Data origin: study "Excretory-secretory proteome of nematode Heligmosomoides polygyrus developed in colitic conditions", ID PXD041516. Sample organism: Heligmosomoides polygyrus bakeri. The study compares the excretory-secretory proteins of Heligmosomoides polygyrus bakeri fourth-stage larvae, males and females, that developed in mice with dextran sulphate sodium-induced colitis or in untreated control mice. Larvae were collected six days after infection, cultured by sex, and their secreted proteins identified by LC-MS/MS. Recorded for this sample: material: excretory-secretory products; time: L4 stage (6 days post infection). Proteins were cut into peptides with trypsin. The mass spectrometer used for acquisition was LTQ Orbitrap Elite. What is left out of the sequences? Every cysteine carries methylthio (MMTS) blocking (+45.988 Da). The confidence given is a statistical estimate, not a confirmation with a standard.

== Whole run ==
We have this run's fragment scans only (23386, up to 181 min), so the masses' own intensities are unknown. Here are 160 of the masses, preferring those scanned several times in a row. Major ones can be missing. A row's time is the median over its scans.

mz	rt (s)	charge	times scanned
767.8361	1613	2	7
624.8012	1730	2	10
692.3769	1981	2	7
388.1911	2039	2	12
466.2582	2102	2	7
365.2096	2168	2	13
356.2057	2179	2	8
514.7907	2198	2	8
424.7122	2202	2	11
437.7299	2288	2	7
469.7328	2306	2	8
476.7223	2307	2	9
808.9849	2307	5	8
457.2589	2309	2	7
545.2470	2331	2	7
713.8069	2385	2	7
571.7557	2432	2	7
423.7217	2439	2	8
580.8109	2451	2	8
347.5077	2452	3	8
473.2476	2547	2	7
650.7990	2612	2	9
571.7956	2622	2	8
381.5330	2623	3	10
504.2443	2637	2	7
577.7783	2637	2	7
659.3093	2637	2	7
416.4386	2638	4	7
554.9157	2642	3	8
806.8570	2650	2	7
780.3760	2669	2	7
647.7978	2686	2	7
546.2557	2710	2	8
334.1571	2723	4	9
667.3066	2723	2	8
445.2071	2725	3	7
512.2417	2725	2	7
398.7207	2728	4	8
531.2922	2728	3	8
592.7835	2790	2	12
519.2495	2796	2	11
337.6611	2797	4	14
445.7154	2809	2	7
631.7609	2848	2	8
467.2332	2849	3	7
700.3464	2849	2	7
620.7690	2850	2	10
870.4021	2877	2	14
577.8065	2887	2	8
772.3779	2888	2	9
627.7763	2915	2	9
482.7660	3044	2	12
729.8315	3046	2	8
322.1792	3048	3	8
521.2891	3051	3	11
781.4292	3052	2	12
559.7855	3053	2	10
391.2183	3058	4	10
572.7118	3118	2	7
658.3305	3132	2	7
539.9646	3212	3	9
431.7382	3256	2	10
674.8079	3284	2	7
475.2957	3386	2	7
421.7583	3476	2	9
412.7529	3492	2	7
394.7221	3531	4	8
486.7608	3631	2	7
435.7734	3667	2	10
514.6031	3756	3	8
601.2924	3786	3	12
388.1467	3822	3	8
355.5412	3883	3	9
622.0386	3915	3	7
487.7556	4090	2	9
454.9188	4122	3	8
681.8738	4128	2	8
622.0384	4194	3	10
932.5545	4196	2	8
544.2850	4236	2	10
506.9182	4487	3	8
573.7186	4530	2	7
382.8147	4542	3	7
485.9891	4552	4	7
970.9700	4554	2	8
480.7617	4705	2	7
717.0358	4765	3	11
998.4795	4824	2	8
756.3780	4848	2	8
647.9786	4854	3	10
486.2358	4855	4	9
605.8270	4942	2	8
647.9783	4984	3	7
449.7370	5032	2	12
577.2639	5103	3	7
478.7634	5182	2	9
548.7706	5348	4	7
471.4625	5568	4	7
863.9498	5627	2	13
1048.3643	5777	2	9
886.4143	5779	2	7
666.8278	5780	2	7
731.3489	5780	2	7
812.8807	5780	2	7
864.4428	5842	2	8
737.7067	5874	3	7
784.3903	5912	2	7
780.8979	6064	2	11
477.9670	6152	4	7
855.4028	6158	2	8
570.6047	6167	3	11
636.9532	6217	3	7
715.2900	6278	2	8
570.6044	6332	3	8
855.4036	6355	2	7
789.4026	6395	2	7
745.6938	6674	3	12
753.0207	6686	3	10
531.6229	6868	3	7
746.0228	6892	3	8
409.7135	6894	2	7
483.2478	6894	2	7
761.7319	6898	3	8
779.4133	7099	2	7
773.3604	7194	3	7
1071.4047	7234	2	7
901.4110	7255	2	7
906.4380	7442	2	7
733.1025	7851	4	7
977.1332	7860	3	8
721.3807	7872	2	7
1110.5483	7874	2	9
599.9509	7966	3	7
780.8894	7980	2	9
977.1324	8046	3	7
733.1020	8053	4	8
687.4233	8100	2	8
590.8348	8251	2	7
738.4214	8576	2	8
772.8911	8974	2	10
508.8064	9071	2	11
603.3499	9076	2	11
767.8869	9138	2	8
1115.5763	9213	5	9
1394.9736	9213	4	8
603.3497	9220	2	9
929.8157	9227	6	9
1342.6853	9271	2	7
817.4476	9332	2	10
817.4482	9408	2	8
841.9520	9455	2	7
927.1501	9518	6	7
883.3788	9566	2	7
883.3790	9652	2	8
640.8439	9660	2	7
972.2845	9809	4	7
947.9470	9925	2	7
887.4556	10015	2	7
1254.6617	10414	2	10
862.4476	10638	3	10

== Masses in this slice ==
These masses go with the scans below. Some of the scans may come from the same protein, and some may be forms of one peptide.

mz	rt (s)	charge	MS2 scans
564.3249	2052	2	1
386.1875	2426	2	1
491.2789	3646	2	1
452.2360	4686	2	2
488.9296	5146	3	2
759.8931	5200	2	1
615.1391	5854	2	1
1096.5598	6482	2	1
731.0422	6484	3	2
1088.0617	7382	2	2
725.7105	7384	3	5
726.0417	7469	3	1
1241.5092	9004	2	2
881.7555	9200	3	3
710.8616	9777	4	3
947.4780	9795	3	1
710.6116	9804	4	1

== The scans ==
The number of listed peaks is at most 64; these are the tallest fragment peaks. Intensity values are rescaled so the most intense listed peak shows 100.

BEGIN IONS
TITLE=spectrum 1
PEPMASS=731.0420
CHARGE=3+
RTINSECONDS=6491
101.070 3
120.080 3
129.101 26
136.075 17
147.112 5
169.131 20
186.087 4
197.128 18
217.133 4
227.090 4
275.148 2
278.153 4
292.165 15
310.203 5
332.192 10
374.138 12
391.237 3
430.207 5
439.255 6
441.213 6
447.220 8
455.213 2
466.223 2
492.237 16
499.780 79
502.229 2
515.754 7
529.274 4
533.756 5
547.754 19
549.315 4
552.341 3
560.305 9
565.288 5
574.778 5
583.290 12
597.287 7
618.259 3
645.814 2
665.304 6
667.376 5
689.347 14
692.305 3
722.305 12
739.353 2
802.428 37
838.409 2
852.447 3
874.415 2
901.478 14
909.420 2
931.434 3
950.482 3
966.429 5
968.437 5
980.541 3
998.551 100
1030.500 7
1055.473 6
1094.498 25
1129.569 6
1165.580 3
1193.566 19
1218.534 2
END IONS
What it could be:
#1 YKPEM[+15.9949]PFGQVPVLEIDGQK, high, 99%
Protein: glutathione transferase (HPBE_LOCUS10558, A0A183FRS0)
Peak annotations:
147.112	y1
332.192	y3
447.220	y4
560.305	y5
689.347	y6
802.428	y7
998.551	y9
499.780	y9^2
549.315	y10^2
950.482	y17^2
292.165	b2
909.420	b7
455.213	b7^2
1094.498	b9
547.754	b9^2
1193.566	b10
597.287	b10^2
645.814	b11^2
129.101	y1-H2O
980.541	y9-H2O
1030.500	b9-CH4SO
1129.569	b10-CH4SO
1165.580	a10
186.087	int(GQ)
197.128	int(VP)
374.138	int(PEM[+15.9949])
430.207	int(PFGQ)
439.255	int(PVLE)
529.274	int(PFGQV)
552.341	int(PVLEI)
618.259	int(PEM[+15.9949]PF)
101.070	Imm-Q
120.080	Imm-F
136.075	Imm-Y

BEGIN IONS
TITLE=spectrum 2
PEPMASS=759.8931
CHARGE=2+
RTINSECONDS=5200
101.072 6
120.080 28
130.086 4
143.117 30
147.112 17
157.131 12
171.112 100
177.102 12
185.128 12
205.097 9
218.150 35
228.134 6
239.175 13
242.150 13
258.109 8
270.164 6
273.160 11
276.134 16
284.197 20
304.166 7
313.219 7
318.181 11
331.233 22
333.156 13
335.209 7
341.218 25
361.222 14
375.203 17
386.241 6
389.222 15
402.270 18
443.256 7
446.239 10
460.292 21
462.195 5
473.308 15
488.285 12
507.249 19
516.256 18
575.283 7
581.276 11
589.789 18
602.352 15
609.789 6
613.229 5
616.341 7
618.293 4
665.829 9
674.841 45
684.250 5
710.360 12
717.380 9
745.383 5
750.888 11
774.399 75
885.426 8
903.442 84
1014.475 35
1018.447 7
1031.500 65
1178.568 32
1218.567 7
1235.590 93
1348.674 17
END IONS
What it could be:
#1 VALGFQEGDEAALAK, high, 99%
Protein: glutathione transferase (HPBE_LOCUS10558, A0A183FRS0)
Peak annotations:
147.112	y1
218.150	y2
331.233	y3
402.270	y4
473.308	y5
602.352	y6
717.380	y7
774.399	y8
903.442	y9
1031.500	y10
516.256	y10^2
1178.568	y11
589.789	y11^2
1235.590	y12
618.293	y12^2
1348.674	y13
674.841	y13^2
710.360	y14^2
171.112	b2
284.197	b3
341.218	b4
488.285	b5
616.341	b6
745.383	b7
130.086	y1-NH3
885.426	y9-H2O
1014.475	y10-NH3
507.249	y10-H2O^2
581.276	y11-NH3^2
1218.567	y12-NH3
609.789	y12-NH3^2
665.829	y13-H2O^2
143.117	a2
460.292	a5
750.888	parent-H2O^2
177.102	int(GF-CO)
185.128	int(AL)
205.097	int(GF)
242.150	int(ALG)
258.109	int(QE)
276.134	int(FQ)
318.181	int(LGF)
333.156	int(GFQ)
446.239	int(LGFQ)
462.195	int(GFQE)
101.072	Imm-Q
120.080	Imm-F

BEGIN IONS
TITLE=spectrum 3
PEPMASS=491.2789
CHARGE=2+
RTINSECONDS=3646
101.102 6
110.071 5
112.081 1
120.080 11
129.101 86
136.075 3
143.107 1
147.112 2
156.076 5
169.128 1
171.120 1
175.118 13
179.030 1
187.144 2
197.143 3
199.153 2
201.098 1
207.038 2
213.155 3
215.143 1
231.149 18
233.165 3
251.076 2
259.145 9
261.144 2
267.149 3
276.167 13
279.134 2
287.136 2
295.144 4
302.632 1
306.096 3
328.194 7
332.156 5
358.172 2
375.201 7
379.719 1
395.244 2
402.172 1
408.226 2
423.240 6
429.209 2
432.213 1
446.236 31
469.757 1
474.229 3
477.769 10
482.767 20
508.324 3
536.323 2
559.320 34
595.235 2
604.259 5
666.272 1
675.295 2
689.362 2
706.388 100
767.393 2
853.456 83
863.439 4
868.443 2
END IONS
What it could be:
#1 KFFIAAER, high, 99%
Protein: Sushi domain-containing protein (HPBE_LOCUS1973, A0A183F730)
Peak annotations:
175.118	y1
375.201	y3
446.236	y4
559.320	y5
706.388	y6
853.456	y7
423.240	b3
536.323	b4
287.136	y2-NH3
358.172	y3-NH3
429.209	y4-NH3
689.362	y6-NH3
259.145	b2-NH3
395.244	a3
482.767	parent-NH3^2
267.149	int(FF-CO)
295.144	int(FF)
408.226	int(FFI)
120.080	Imm-F

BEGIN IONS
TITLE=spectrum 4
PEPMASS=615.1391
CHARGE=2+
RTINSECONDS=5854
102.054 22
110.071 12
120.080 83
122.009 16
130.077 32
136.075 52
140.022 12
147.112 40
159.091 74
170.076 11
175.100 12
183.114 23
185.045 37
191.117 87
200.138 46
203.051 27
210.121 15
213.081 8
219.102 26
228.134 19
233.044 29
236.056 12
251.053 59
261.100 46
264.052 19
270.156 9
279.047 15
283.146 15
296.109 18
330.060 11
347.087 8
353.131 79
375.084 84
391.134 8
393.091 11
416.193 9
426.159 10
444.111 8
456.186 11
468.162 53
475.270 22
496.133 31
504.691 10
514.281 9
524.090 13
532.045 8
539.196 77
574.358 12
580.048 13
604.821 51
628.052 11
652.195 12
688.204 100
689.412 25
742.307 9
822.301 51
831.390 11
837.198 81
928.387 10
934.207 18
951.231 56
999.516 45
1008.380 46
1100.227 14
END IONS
What it could be: none found

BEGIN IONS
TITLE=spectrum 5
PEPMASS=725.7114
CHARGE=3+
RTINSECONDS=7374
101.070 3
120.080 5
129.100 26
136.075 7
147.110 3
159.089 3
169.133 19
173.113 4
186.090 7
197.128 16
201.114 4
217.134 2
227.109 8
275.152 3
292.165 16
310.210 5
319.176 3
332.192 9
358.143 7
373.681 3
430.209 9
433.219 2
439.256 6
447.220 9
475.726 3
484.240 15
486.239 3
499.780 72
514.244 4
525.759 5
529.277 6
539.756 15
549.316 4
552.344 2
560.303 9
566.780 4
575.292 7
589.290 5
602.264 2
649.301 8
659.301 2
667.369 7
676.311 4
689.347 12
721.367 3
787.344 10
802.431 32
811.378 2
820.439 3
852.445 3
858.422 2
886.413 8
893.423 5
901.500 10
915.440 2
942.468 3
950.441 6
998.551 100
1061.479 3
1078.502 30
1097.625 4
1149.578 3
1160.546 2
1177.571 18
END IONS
Compared with scan 1, the neutral mass is about 15.99 Da lighter. The peaks in common include scan 1's y3, y4, y5, y6, y7, y9, y9^2 and y10^2. Shifted by that mass, divided by the ion's charge: that scan's b7 to 893.423, b9 to 1078.502, b9^2 to 539.756, b10 to 1177.571, b10^2 to 589.290.
What it could be:
#1 YKPEMPFGQVPVLEIDGQK, high, 99%
Protein: glutathione transferase (HPBE_LOCUS10558, A0A183FRS0)
Peak annotations:
147.110	y1
332.192	y3
447.220	y4
560.303	y5
689.347	y6
802.431	y7
901.500	y8
998.551	y9
499.780	y9^2
1097.625	y10
549.316	y10^2
292.165	b2
649.301	b5
373.681	b6^2
893.423	b7
950.441	b8
475.726	b8^2
1078.502	b9
539.756	b9^2
1177.571	b10
589.290	b10^2
1061.479	b9-NH3
1160.546	b10-NH3
1149.578	a10
169.133	int(VP-CO)
197.128	int(VP)
310.210	int(PVL)
358.143	int(PEM)
430.209	int(PFGQ)
439.256	int(PVLE)
486.239	int(KPEM)
529.277	int(PFGQV)
602.264	int(PEMPF)
667.369	int(PVLEID)
101.070	Imm-Q
120.080	Imm-F
136.075	Imm-Y

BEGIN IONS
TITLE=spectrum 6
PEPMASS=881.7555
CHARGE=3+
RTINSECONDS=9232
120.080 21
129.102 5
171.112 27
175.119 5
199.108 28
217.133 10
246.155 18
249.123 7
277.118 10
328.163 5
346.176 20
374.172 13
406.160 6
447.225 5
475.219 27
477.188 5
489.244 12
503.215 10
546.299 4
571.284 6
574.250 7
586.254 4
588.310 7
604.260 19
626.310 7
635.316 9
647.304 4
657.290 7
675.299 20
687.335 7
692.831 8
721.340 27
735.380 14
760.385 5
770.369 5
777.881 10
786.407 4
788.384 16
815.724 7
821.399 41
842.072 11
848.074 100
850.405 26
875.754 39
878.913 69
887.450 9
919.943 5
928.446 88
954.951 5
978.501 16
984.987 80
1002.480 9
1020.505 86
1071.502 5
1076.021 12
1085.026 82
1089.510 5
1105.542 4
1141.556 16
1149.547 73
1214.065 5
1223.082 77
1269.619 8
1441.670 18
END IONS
What it could be:
#1 TPFEEALVDSIGDQYKDFVNEAR, high, 99%
Protein: glutathione transferase (HPBE_LOCUS10558, A0A183FRS0)
Peak annotations:
175.119	y1
246.155	y2
489.244	y4
588.310	y5
735.380	y6
850.405	y7
978.501	y8
1141.556	y9
571.284	y9^2
1269.619	y10
635.316	y10^2
692.831	y11^2
1441.670	y12
721.340	y12^2
777.881	y13^2
821.399	y14^2
878.913	y15^2
928.446	y16^2
984.987	y17^2
1020.505	y18^2
1085.026	y19^2
1149.547	y20^2
1223.082	y21^2
815.724	y21^3
848.074	y22^3
199.108	b2
346.176	b3
475.219	b4
604.260	b5
675.299	b6
788.384	b7
887.450	b8
1002.480	b9
1089.510	b10
954.951	b17^2
626.310	y10-H2O^2
1076.021	y19-H2O^2
328.163	b3-H2O
586.254	b5-H2O
657.290	b6-H2O
770.369	b7-H2O
1071.502	b10-H2O
171.112	a2
447.225	a4
647.304	a6
760.385	a7
875.754	parent-H2O^3
249.123	int(FE-CO)
277.118	int(FE)
374.172	int(PFE)
406.160	int(FEE)
503.215	int(PFEE)
574.250	int(PFEEA)
687.335	int(PFEEAL)
120.080	Imm-F

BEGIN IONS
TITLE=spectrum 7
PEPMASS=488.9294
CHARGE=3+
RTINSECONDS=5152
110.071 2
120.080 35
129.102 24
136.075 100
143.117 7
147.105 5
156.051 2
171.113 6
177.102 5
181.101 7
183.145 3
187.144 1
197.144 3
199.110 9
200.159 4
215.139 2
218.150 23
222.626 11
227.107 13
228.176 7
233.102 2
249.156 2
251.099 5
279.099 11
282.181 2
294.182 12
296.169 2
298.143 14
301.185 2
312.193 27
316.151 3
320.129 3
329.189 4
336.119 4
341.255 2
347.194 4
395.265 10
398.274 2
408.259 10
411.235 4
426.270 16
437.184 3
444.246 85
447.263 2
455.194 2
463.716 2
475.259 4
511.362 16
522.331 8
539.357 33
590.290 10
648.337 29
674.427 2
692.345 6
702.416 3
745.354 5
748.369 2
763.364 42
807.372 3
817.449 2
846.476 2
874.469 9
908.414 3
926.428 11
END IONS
What it could be:
#1 KVPTLYDGFPEAK, high, 99%
Protein: glutathione transferase (HPBE_LOCUS10558, A0A183FRS0)
Peak annotations:
218.150	y2
347.194	y3
444.246	y4
222.626	y4^2
648.337	y6
763.364	y7
926.428	y8
463.716	y8^2
426.270	b4
539.357	b5
702.416	b6
817.449	b7
874.469	b8
129.102	y1-H2O
745.354	y7-H2O
908.414	y8-H2O
408.259	b4-H2O
522.331	b5-NH3
398.274	a4
511.362	a5
674.427	a6
846.476	a8
171.113	int(PT-CO)
187.144	int(TL-CO)
199.110	int(PT)
215.139	int(TL)
279.099	int(YD)
294.182	int(PTL-H2O)
298.143	int(PEA)
312.193	int(PTL)
336.119	int(YDG)
475.259	int(PTLY)
120.080	Imm-F
136.075	Imm-Y

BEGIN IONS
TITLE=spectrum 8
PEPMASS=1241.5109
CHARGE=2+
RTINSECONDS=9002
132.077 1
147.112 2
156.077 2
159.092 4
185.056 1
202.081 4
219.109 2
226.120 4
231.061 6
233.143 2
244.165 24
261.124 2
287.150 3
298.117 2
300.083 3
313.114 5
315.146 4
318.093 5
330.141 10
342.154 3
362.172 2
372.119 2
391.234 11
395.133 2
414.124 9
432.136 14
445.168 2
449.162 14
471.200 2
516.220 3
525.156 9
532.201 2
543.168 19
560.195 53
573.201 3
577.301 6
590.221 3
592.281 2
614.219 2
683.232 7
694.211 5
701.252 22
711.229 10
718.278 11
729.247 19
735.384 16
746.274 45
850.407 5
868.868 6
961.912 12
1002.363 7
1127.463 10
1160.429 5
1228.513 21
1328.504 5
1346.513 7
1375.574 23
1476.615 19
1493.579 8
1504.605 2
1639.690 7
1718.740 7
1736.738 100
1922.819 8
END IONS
What it could be:
#1 DDSNQWPYTFTCQDGTWFPK, high, 99%
Protein: Sushi domain-containing protein (HPBE_LOCUS1973, A0A183F730)
Peak annotations:
147.112	y1
244.165	y2
391.234	y3
735.384	y6
850.407	y7
1127.463	y9
1228.513	y10
1375.574	y11
1476.615	y12
1639.690	y13
1736.738	y14
868.868	y14^2
1922.819	y15
961.912	y15^2
231.061	b2
318.093	b3
432.136	b4
560.195	b5
746.274	b6
1718.740	y14-H2O
300.083	b3-H2O
414.124	b4-H2O
543.168	b5-NH3
729.247	b6-NH3
532.201	a5
718.278	a6
202.081	int(SN)
261.124	int(PY)
287.150	int(QW-CO)
315.146	int(QW)
330.141	int(SNQ)
362.172	int(PYT)
445.168	int(DSNQ)
516.220	int(SNQW)
159.092	Imm-W

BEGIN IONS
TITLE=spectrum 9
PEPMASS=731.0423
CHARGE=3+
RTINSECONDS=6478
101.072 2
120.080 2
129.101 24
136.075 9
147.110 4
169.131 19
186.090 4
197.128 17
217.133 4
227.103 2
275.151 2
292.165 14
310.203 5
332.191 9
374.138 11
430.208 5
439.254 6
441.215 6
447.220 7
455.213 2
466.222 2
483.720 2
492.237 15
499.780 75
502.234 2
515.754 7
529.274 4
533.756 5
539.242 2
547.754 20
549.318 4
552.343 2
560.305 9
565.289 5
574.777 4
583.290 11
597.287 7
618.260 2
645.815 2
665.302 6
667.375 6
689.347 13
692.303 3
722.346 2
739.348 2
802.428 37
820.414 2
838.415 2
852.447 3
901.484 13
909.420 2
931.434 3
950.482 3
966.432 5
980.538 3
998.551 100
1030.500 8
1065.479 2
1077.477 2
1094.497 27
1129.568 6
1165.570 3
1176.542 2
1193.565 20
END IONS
The same precursor as scan 1 and at about the same time. Recurring here: that scan's y4, y5, y6, y7, y9, y9^2, y10^2 and y17^2.
What it could be:
#1 YKPEM[+15.9949]PFGQVPVLEIDGQK, high, 99%
Protein: glutathione transferase (HPBE_LOCUS10558, A0A183FRS0)
Peak annotations:
147.110	y1
332.191	y3
447.220	y4
560.305	y5
689.347	y6
802.428	y7
998.551	y9
499.780	y9^2
549.318	y10^2
950.482	y17^2
292.165	b2
665.302	b5
909.420	b7
455.213	b7^2
966.432	b8
483.720	b8^2
1094.497	b9
547.754	b9^2
1193.565	b10
597.287	b10^2
645.815	b11^2
129.101	y1-H2O
980.538	y9-H2O
1030.500	b9-CH4SO
1077.477	b9-NH3
539.242	b9-NH3^2
1129.568	b10-CH4SO
1176.542	b10-NH3
1165.570	a10
197.128	int(VP)
227.103	int(PE)
374.138	int(PEM[+15.9949])
430.208	int(PFGQ)
439.254	int(PVLE)
502.234	int(KPEM[+15.9949])
529.274	int(PFGQV)
552.343	int(PVLEI)
618.260	int(PEM[+15.9949]PF)
101.072	Imm-Q
120.080	Imm-F
136.075	Imm-Y

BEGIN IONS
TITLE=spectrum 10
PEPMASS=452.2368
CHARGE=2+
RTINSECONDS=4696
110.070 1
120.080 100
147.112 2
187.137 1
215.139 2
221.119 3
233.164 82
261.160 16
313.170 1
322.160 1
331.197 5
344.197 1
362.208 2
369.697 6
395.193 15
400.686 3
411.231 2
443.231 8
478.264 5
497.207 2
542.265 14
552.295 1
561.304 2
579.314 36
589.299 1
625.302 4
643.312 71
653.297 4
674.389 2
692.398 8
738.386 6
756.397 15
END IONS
What it could be:
#1 FLTFM[+15.9949]TK, high, 99%
Protein: glutathione transferase (HPBE_LOCUS10558, A0A183FRS0)
Peak annotations:
147.112	y1
395.193	y3
542.265	y4
643.312	y5
322.160	y5^2
756.397	y6
261.160	b2
362.208	b3
331.197	y3-CH4SO
478.264	y4-CH4SO
579.314	y5-CH4SO
625.302	y5-H2O
692.398	y6-CH4SO
738.386	y6-H2O
369.697	y6-H2O^2
344.197	b3-H2O
233.164	a2
443.231	parent-H2O^2
215.139	int(LT)
497.207	int(TFM[+15.9949]T)
120.080	Imm-F

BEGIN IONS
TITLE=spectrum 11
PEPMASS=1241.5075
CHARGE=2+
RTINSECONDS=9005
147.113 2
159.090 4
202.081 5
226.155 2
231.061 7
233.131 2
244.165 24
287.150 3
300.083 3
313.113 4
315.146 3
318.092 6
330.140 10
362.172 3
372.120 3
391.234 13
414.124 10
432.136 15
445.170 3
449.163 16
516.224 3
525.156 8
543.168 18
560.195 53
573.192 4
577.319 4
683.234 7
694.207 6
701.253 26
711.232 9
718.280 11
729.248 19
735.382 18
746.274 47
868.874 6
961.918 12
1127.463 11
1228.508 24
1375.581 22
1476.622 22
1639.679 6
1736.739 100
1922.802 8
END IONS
Same precursor as scan 8 and at about the same time. The peaks in common include scan 8's y10, y11, y12, y13, y14, y14^2, y15 and y15^2.
What it could be:
#1 DDSNQWPYTFTCQDGTWFPK, high, 99%
Protein: Sushi domain-containing protein (HPBE_LOCUS1973, A0A183F730)
Peak annotations:
147.113	y1
244.165	y2
391.234	y3
577.319	y4
735.382	y6
1127.463	y9
1228.508	y10
1375.581	y11
1476.622	y12
1639.679	y13
1736.739	y14
868.874	y14^2
1922.802	y15
961.918	y15^2
231.061	b2
318.092	b3
432.136	b4
560.195	b5
746.274	b6
226.155	y2-H2O
300.083	b3-H2O
414.124	b4-H2O
543.168	b5-NH3
729.248	b6-NH3
718.280	a6
202.081	int(SN)
287.150	int(QW-CO)
315.146	int(QW)
330.140	int(SNQ)
362.172	int(PYT)
445.170	int(DSNQ)
159.090	Imm-W

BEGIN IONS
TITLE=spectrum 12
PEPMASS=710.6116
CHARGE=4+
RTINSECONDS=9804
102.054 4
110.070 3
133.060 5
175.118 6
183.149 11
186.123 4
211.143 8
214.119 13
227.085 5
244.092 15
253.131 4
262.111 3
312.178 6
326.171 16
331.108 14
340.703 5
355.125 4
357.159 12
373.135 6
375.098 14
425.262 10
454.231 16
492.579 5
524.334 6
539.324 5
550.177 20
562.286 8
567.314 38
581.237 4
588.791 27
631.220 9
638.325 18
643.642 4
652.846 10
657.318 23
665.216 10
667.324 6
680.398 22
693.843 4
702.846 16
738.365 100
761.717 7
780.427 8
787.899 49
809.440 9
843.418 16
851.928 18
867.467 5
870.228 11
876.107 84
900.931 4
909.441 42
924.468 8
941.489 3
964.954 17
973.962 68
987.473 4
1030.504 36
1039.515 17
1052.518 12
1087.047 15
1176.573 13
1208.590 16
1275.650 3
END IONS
What it could be:
#1 GGVPLDQLIEDQVAEVHGDVDEVLHR, high, 99%
Protein: Surface protein (HPBE_LOCUS6345, A0A183FHR4)
Peak annotations:
175.118	y1
312.178	y2
425.262	y3
524.334	y4
867.467	y7
1039.515	y9
1176.573	y10
588.791	y10^2
1275.650	y11
638.325	y11^2
702.846	y12^2
738.365	y13^2
492.579	y13^3
787.899	y14^2
851.928	y15^2
909.441	y16^2
973.962	y17^2
1030.504	y18^2
1087.047	y19^2
1208.590	y21^2
876.107	y23^3
214.119	b3
780.427	b8
693.843	y12-H2O^2
843.418	y15-NH3^2
900.931	y16-NH3^2
964.954	y17-H2O^2
186.123	a3
183.149	int(PL-CO)
211.143	int(PL)
244.092	int(DQ)
326.171	int(PLD)
355.125	int(EDQ-H2O)
373.135	int(EDQ)
454.231	int(PLDQ)
567.314	int(PLDQL)
680.398	int(PLDQLI)
102.054	Imm-E
110.070	Imm-H

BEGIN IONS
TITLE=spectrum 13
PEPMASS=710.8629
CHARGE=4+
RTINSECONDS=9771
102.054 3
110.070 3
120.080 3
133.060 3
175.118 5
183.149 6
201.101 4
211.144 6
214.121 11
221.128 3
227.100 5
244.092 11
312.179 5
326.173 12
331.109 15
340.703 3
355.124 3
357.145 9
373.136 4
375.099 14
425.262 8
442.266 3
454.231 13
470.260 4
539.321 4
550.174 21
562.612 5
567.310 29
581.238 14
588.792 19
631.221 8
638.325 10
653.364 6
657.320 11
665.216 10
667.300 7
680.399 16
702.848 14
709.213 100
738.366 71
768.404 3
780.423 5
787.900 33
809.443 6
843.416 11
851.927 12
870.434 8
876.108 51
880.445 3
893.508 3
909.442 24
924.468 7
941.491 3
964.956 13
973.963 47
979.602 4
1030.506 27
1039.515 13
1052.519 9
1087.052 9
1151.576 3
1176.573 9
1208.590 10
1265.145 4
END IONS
What it could be:
#1 GGVPLDQLIEDQVAEVHGDVDEVLHR selected as M+1, high, 99%
Protein: Surface protein (HPBE_LOCUS6345, A0A183FHR4)
Peak annotations:
175.118	y1
312.179	y2
425.262	y3
768.404	y6
1039.515	y9
1176.573	y10
588.792	y10^2
638.325	y11^2
702.848	y12^2
738.366	y13^2
787.900	y14^2
851.927	y15^2
909.442	y16^2
973.963	y17^2
1030.506	y18^2
1087.052	y19^2
1208.590	y21^2
876.108	y23^3
214.121	b3
780.423	b8
893.508	b9
843.416	y15-NH3^2
964.956	y17-H2O^2
183.149	int(PL-CO)
211.144	int(PL)
244.092	int(DQ)
326.173	int(PLD)
355.124	int(EDQ-H2O)
373.136	int(EDQ)
454.231	int(PLDQ)
470.260	int(LDQL)
567.310	int(PLDQL)
680.399	int(PLDQLI)
102.054	Imm-E
110.070	Imm-H

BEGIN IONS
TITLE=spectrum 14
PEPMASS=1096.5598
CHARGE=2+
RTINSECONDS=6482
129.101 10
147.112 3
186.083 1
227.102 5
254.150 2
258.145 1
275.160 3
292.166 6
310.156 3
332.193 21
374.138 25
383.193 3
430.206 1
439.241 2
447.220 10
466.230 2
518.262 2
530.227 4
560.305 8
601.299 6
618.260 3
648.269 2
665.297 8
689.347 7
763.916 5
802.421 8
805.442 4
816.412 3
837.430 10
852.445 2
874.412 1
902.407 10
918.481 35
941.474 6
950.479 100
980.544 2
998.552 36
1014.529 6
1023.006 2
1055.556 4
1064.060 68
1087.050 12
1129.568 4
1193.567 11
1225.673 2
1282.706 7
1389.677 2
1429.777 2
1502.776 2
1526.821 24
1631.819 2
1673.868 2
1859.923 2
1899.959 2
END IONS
What it could be:
#1 YKPEM[+15.9949]PFGQVPVLEIDGQK selected as M+1, high, 99%
Protein: glutathione transferase (HPBE_LOCUS10558, A0A183FRS0)
Peak annotations:
147.112	y1
332.193	y3
447.220	y4
560.305	y5
689.347	y6
998.552	y9
1225.673	y11
1282.706	y12
1429.777	y13
1526.821	y14
763.916	y14^2
1673.868	y15
837.430	y15^2
1899.959	y17
950.479	y17^2
1014.529	y18^2
292.166	b2
518.262	b4
665.297	b5
1193.567	b10
1389.677	b12
1502.776	b13
1631.819	b14
816.412	b14^2
1859.923	b16
1023.006	b18^2
129.101	y1-H2O
258.145	y2-NH3
980.544	y9-H2O
918.481	y17-CH4SO^2
941.474	y17-H2O^2
601.299	b5-CH4SO
648.269	b5-NH3
1129.568	b10-CH4SO
1064.060	parent-CH4SO^2
1087.050	parent-H2O^2
227.102	int(PE)
374.138	int(PEM[+15.9949])
430.206	int(PFGQ)
618.260	int(PEM[+15.9949]PF)

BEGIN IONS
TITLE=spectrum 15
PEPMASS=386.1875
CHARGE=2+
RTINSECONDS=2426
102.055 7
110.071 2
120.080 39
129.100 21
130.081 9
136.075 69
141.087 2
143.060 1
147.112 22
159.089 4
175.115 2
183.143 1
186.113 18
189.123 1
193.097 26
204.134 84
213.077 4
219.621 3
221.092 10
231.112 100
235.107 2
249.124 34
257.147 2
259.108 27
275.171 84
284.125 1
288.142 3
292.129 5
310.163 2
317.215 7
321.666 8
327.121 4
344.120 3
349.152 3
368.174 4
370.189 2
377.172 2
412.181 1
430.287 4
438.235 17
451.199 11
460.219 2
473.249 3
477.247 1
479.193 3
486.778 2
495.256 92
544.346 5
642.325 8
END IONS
What it could be:
#1 EFGYAGK, high, 99%
Protein: glutathione transferase (HPBE_LOCUS10558, A0A183FRS0)
Peak annotations:
147.112	y1
204.134	y2
275.171	y3
438.235	y4
219.621	y4^2
495.256	y5
642.325	y6
321.666	y6^2
259.108	b2-H2O
479.193	b4-H2O
102.055	a1
249.124	a2
193.097	int(GY-CO)
221.092	int(GY)
235.107	int(YA)
292.129	int(GYA)
349.152	int(GYAG)
120.080	Imm-F
136.075	Imm-Y

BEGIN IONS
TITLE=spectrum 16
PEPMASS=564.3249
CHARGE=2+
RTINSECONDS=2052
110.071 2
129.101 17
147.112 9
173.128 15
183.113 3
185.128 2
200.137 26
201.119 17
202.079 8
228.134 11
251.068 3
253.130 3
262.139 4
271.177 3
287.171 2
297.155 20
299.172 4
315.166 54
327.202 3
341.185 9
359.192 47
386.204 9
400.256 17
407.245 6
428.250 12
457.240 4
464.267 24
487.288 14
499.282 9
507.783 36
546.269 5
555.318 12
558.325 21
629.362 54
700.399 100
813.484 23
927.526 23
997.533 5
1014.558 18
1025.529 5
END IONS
What it could be:
#1 LSNLAAAKPDK, high, 99%
Protein: DUF4129 domain-containing protein (A0A183FBP2)
Peak annotations:
147.112	y1
262.139	y2
359.192	y3
487.288	y4
558.325	y5
629.362	y6
700.399	y7
813.484	y8
407.245	y8^2
927.526	y9
464.267	y9^2
1014.558	y10
507.783	y10^2
315.166	b3
428.250	b4
129.101	y1-H2O
341.185	y3-H2O
997.533	y10-NH3
183.113	b2-H2O
297.155	b3-H2O
173.128	a2
287.171	a3
400.256	a4
555.318	parent-H2O^2
185.128	int(LA)
200.137	int(AK)
228.134	int(NL)
271.177	int(AAK)
299.172	int(NLA)
327.202	int(LAAA)
386.204	int(SNLA)

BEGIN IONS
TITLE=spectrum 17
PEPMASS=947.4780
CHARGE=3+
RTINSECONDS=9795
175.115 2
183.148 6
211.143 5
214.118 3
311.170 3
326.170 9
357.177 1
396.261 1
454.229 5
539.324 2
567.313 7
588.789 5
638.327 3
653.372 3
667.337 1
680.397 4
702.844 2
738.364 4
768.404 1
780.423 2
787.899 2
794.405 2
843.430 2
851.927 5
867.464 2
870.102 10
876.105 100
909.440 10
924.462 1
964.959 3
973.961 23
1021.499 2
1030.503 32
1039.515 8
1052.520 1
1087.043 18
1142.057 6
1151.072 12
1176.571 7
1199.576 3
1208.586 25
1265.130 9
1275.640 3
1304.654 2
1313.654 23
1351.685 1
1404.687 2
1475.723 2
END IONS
What it could be:
#1 GGVPLDQLIEDQVAEVHGDVDEVLHR selected as M+1, high, 99%
Protein: Surface protein (HPBE_LOCUS6345, A0A183FHR4)
Peak annotations:
653.372	y5
768.404	y6
867.464	y7
1039.515	y9
1176.571	y10
588.789	y10^2
1275.640	y11
638.327	y11^2
1404.687	y12
702.844	y12^2
1475.723	y13
738.364	y13^2
787.899	y14^2
851.927	y15^2
909.440	y16^2
973.961	y17^2
1030.503	y18^2
1087.043	y19^2
1151.072	y20^2
1208.586	y21^2
1265.130	y22^2
1313.654	y23^2
876.105	y23^3
214.118	b3
311.170	b4
667.337	b7
780.423	b8
1021.499	y9-H2O
964.959	y17-H2O^2
1304.654	y23-H2O^2
1199.576	b23-NH3^2
183.148	int(PL-CO)
211.143	int(PL)
326.170	int(PLD)
357.177	int(LDQ)
454.229	int(PLDQ)
567.313	int(PLDQL)
680.397	int(PLDQLI)

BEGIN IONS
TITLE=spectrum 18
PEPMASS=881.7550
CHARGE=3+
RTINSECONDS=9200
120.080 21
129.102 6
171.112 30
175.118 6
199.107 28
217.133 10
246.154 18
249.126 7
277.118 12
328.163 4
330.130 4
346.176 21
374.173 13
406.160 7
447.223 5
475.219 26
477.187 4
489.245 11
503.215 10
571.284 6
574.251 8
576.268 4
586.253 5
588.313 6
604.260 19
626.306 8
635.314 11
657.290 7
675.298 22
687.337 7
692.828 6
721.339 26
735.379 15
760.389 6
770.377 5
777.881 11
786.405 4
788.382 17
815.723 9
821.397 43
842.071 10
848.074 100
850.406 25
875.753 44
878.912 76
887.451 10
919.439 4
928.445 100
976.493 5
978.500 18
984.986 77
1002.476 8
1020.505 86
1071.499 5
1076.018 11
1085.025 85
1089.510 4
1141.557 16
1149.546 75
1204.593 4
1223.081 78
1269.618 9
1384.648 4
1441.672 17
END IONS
Same precursor as scan 6. Recurring here: scan 6's y16^2, y17^2, y18^2, y19^2, y20^2, y21^2, y21^3 and y22^3.
What it could be:
#1 TPFEEALVDSIGDQYKDFVNEAR, high, 99%
Protein: glutathione transferase (HPBE_LOCUS10558, A0A183FRS0)
Peak annotations:
175.118	y1
246.154	y2
489.245	y4
588.313	y5
735.379	y6
850.406	y7
978.500	y8
1141.557	y9
571.284	y9^2
1269.618	y10
635.314	y10^2
1384.648	y11
692.828	y11^2
1441.672	y12
721.339	y12^2
777.881	y13^2
821.397	y14^2
878.912	y15^2
928.445	y16^2
984.986	y17^2
1020.505	y18^2
1085.025	y19^2
1149.546	y20^2
1223.081	y21^2
815.723	y21^3
848.074	y22^3
199.107	b2
346.176	b3
475.219	b4
604.260	b5
675.298	b6
788.382	b7
887.451	b8
1002.476	b9
1089.510	b10
626.306	y10-H2O^2
919.439	y16-H2O^2
1076.018	y19-H2O^2
328.163	b3-H2O
586.253	b5-H2O
657.290	b6-H2O
770.377	b7-H2O
1071.499	b10-H2O
171.112	a2
447.223	a4
576.268	a5
760.389	a7
875.753	parent-H2O^3
277.118	int(FE)
330.130	int(EEA)
374.173	int(PFE)
406.160	int(FEE)
503.215	int(PFEE)
574.251	int(PFEEA)
687.337	int(PFEEAL)
120.080	Imm-F

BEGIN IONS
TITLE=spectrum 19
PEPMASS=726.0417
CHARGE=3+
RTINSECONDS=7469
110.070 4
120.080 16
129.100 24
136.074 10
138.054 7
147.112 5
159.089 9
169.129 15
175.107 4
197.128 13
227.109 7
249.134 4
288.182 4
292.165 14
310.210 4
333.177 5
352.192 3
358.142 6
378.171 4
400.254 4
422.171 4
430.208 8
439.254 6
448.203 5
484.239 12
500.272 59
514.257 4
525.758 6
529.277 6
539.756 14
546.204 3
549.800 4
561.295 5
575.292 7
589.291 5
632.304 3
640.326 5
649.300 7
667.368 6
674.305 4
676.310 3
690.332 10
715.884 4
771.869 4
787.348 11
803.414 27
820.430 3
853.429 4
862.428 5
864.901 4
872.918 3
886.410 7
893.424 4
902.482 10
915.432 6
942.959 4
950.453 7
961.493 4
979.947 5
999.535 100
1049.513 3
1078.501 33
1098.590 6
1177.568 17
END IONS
Compared with scan 5, the neutral mass is about 0.99 Da heavier. Shared peaks include that scan's b5, b7, b8, b9, b9^2, b10, b10^2 and y1. Shifted by that mass: scan 5's y3 to 333.177, y4 to 448.203, y5 to 561.295, y6 to 690.332, y7 to 803.414.
What it could be:
#1 YKPEMPFGQVPVLEIDGQ[+0.9840]K, fairly high, 90%
Protein: glutathione transferase (HPBE_LOCUS10558, A0A183FRS0)
Peak annotations:
147.112	y1
333.177	y3
448.203	y4
561.295	y5
690.332	y6
803.414	y7
902.482	y8
999.535	y9
500.272	y9^2
1098.590	y10
549.800	y10^2
715.884	y13^2
292.165	b2
649.300	b5
893.424	b7
950.453	b8
1078.501	b9
539.756	b9^2
1177.568	b10
589.291	b10^2
197.128	int(VP)
310.210	int(PVL)
358.142	int(PEM)
430.208	int(PFGQ)
439.254	int(PVLE)
529.277	int(PFGQV)
667.368	int(PVLEID)
120.080	Imm-F
136.074	Imm-Y

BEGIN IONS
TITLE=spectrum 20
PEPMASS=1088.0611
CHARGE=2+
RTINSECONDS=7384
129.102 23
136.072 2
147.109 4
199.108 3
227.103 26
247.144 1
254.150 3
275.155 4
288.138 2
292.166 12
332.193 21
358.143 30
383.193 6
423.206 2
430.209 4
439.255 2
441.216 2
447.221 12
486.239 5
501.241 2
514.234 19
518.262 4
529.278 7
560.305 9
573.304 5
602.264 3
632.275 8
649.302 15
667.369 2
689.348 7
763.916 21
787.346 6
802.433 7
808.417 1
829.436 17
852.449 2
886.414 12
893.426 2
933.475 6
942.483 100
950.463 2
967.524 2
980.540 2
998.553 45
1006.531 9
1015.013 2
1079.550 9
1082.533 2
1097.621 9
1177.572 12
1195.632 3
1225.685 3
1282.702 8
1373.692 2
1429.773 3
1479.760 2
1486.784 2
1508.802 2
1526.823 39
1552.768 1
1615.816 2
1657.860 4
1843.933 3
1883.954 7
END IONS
Same neutral mass as scan 5, in a different charge state and at about the same time. Recurring here: scan 5's b10, y3, y4, y5, y6, y7, y9 and y10.
What it could be:
#1 YKPEMPFGQVPVLEIDGQK, high, 99%
Protein: glutathione transferase (HPBE_LOCUS10558, A0A183FRS0)
Peak annotations:
332.193	y3
447.221	y4
560.305	y5
689.348	y6
802.433	y7
998.553	y9
1097.621	y10
1225.685	y11
1282.702	y12
1429.773	y13
1526.823	y14
763.916	y14^2
1657.860	y15
829.436	y15^2
1883.954	y17
942.483	y17^2
1006.531	y18^2
292.166	b2
518.262	b4
649.302	b5
893.426	b7
1177.572	b10
1373.692	b12
1486.784	b13
1615.816	b14
808.417	b14^2
1843.933	b16
1015.013	b18^2
129.102	y1-H2O
980.540	y9-H2O
1508.802	y14-H2O
933.475	y17-H2O^2
632.275	b5-NH3
1079.550	parent-NH3^2
199.108	int(PE-CO)
227.103	int(PE)
358.143	int(PEM)
430.209	int(PFGQ)
439.255	int(PVLE)
486.239	int(KPEM)
529.278	int(PFGQV)
602.264	int(PEMPF)
667.369	int(PVLEID)

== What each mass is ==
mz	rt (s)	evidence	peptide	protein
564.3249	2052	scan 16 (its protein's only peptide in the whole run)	LSNLAAAKPDK	DUF4129 domain-containing protein (A0A183FBP2) (rests on one peptide)
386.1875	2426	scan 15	EFGYAGK	glutathione transferase (A0A183FRS0)
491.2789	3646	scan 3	KFFIAAER	Sushi domain-containing protein (A0A183F730)
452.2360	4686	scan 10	FLTFM[+15.9949]TK	glutathione transferase (A0A183FRS0)
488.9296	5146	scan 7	KVPTLYDGFPEAK	glutathione transferase (A0A183FRS0)
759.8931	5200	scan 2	VALGFQEGDEAALAK	glutathione transferase (A0A183FRS0)
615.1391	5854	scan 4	unassigned	-
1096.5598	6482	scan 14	YKPEM[+15.9949]PFGQVPVLEIDGQK selected as M+1	glutathione transferase (A0A183FRS0)
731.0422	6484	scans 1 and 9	YKPEM[+15.9949]PFGQVPVLEIDGQK	glutathione transferase (A0A183FRS0)
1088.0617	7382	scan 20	YKPEMPFGQVPVLEIDGQK	glutathione transferase (A0A183FRS0)
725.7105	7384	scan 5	YKPEMPFGQVPVLEIDGQK	glutathione transferase (A0A183FRS0)
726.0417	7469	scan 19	YKPEMPFGQVPVLEIDGQ[+0.9840]K	glutathione transferase (A0A183FRS0)
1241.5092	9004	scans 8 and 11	DDSNQWPYTFTCQDGTWFPK	Sushi domain-containing protein (A0A183F730)
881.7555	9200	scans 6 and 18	TPFEEALVDSIGDQYKDFVNEAR	glutathione transferase (A0A183FRS0)
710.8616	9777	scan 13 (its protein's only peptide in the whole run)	GGVPLDQLIEDQVAEVHGDVDEVLHR selected as M+1	Surface protein (A0A183FHR4) (rests on one peptide)
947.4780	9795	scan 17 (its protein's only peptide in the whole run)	GGVPLDQLIEDQVAEVHGDVDEVLHR selected as M+1	Surface protein (A0A183FHR4) (rests on one peptide)
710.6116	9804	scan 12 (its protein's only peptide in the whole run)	GGVPLDQLIEDQVAEVHGDVDEVLHR	Surface protein (A0A183FHR4) (rests on one peptide)

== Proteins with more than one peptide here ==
- Scans 1, 2, 5, 6, 7, 9, 10, 14, 15, 18, 19 and 20: 6 peptides of glutathione transferase (HPBE_LOCUS10558, A0A183FRS0). These scans cover residues 42-60, 74-103, 108-122, 132-138 and 169-181 of its 205 residues.
- Scans 3, 8 and 11: 2 peptides of Sushi domain-containing protein (HPBE_LOCUS1973, A0A183F730). These scans cover residues 104-123 and 143-150 of its 206 residues.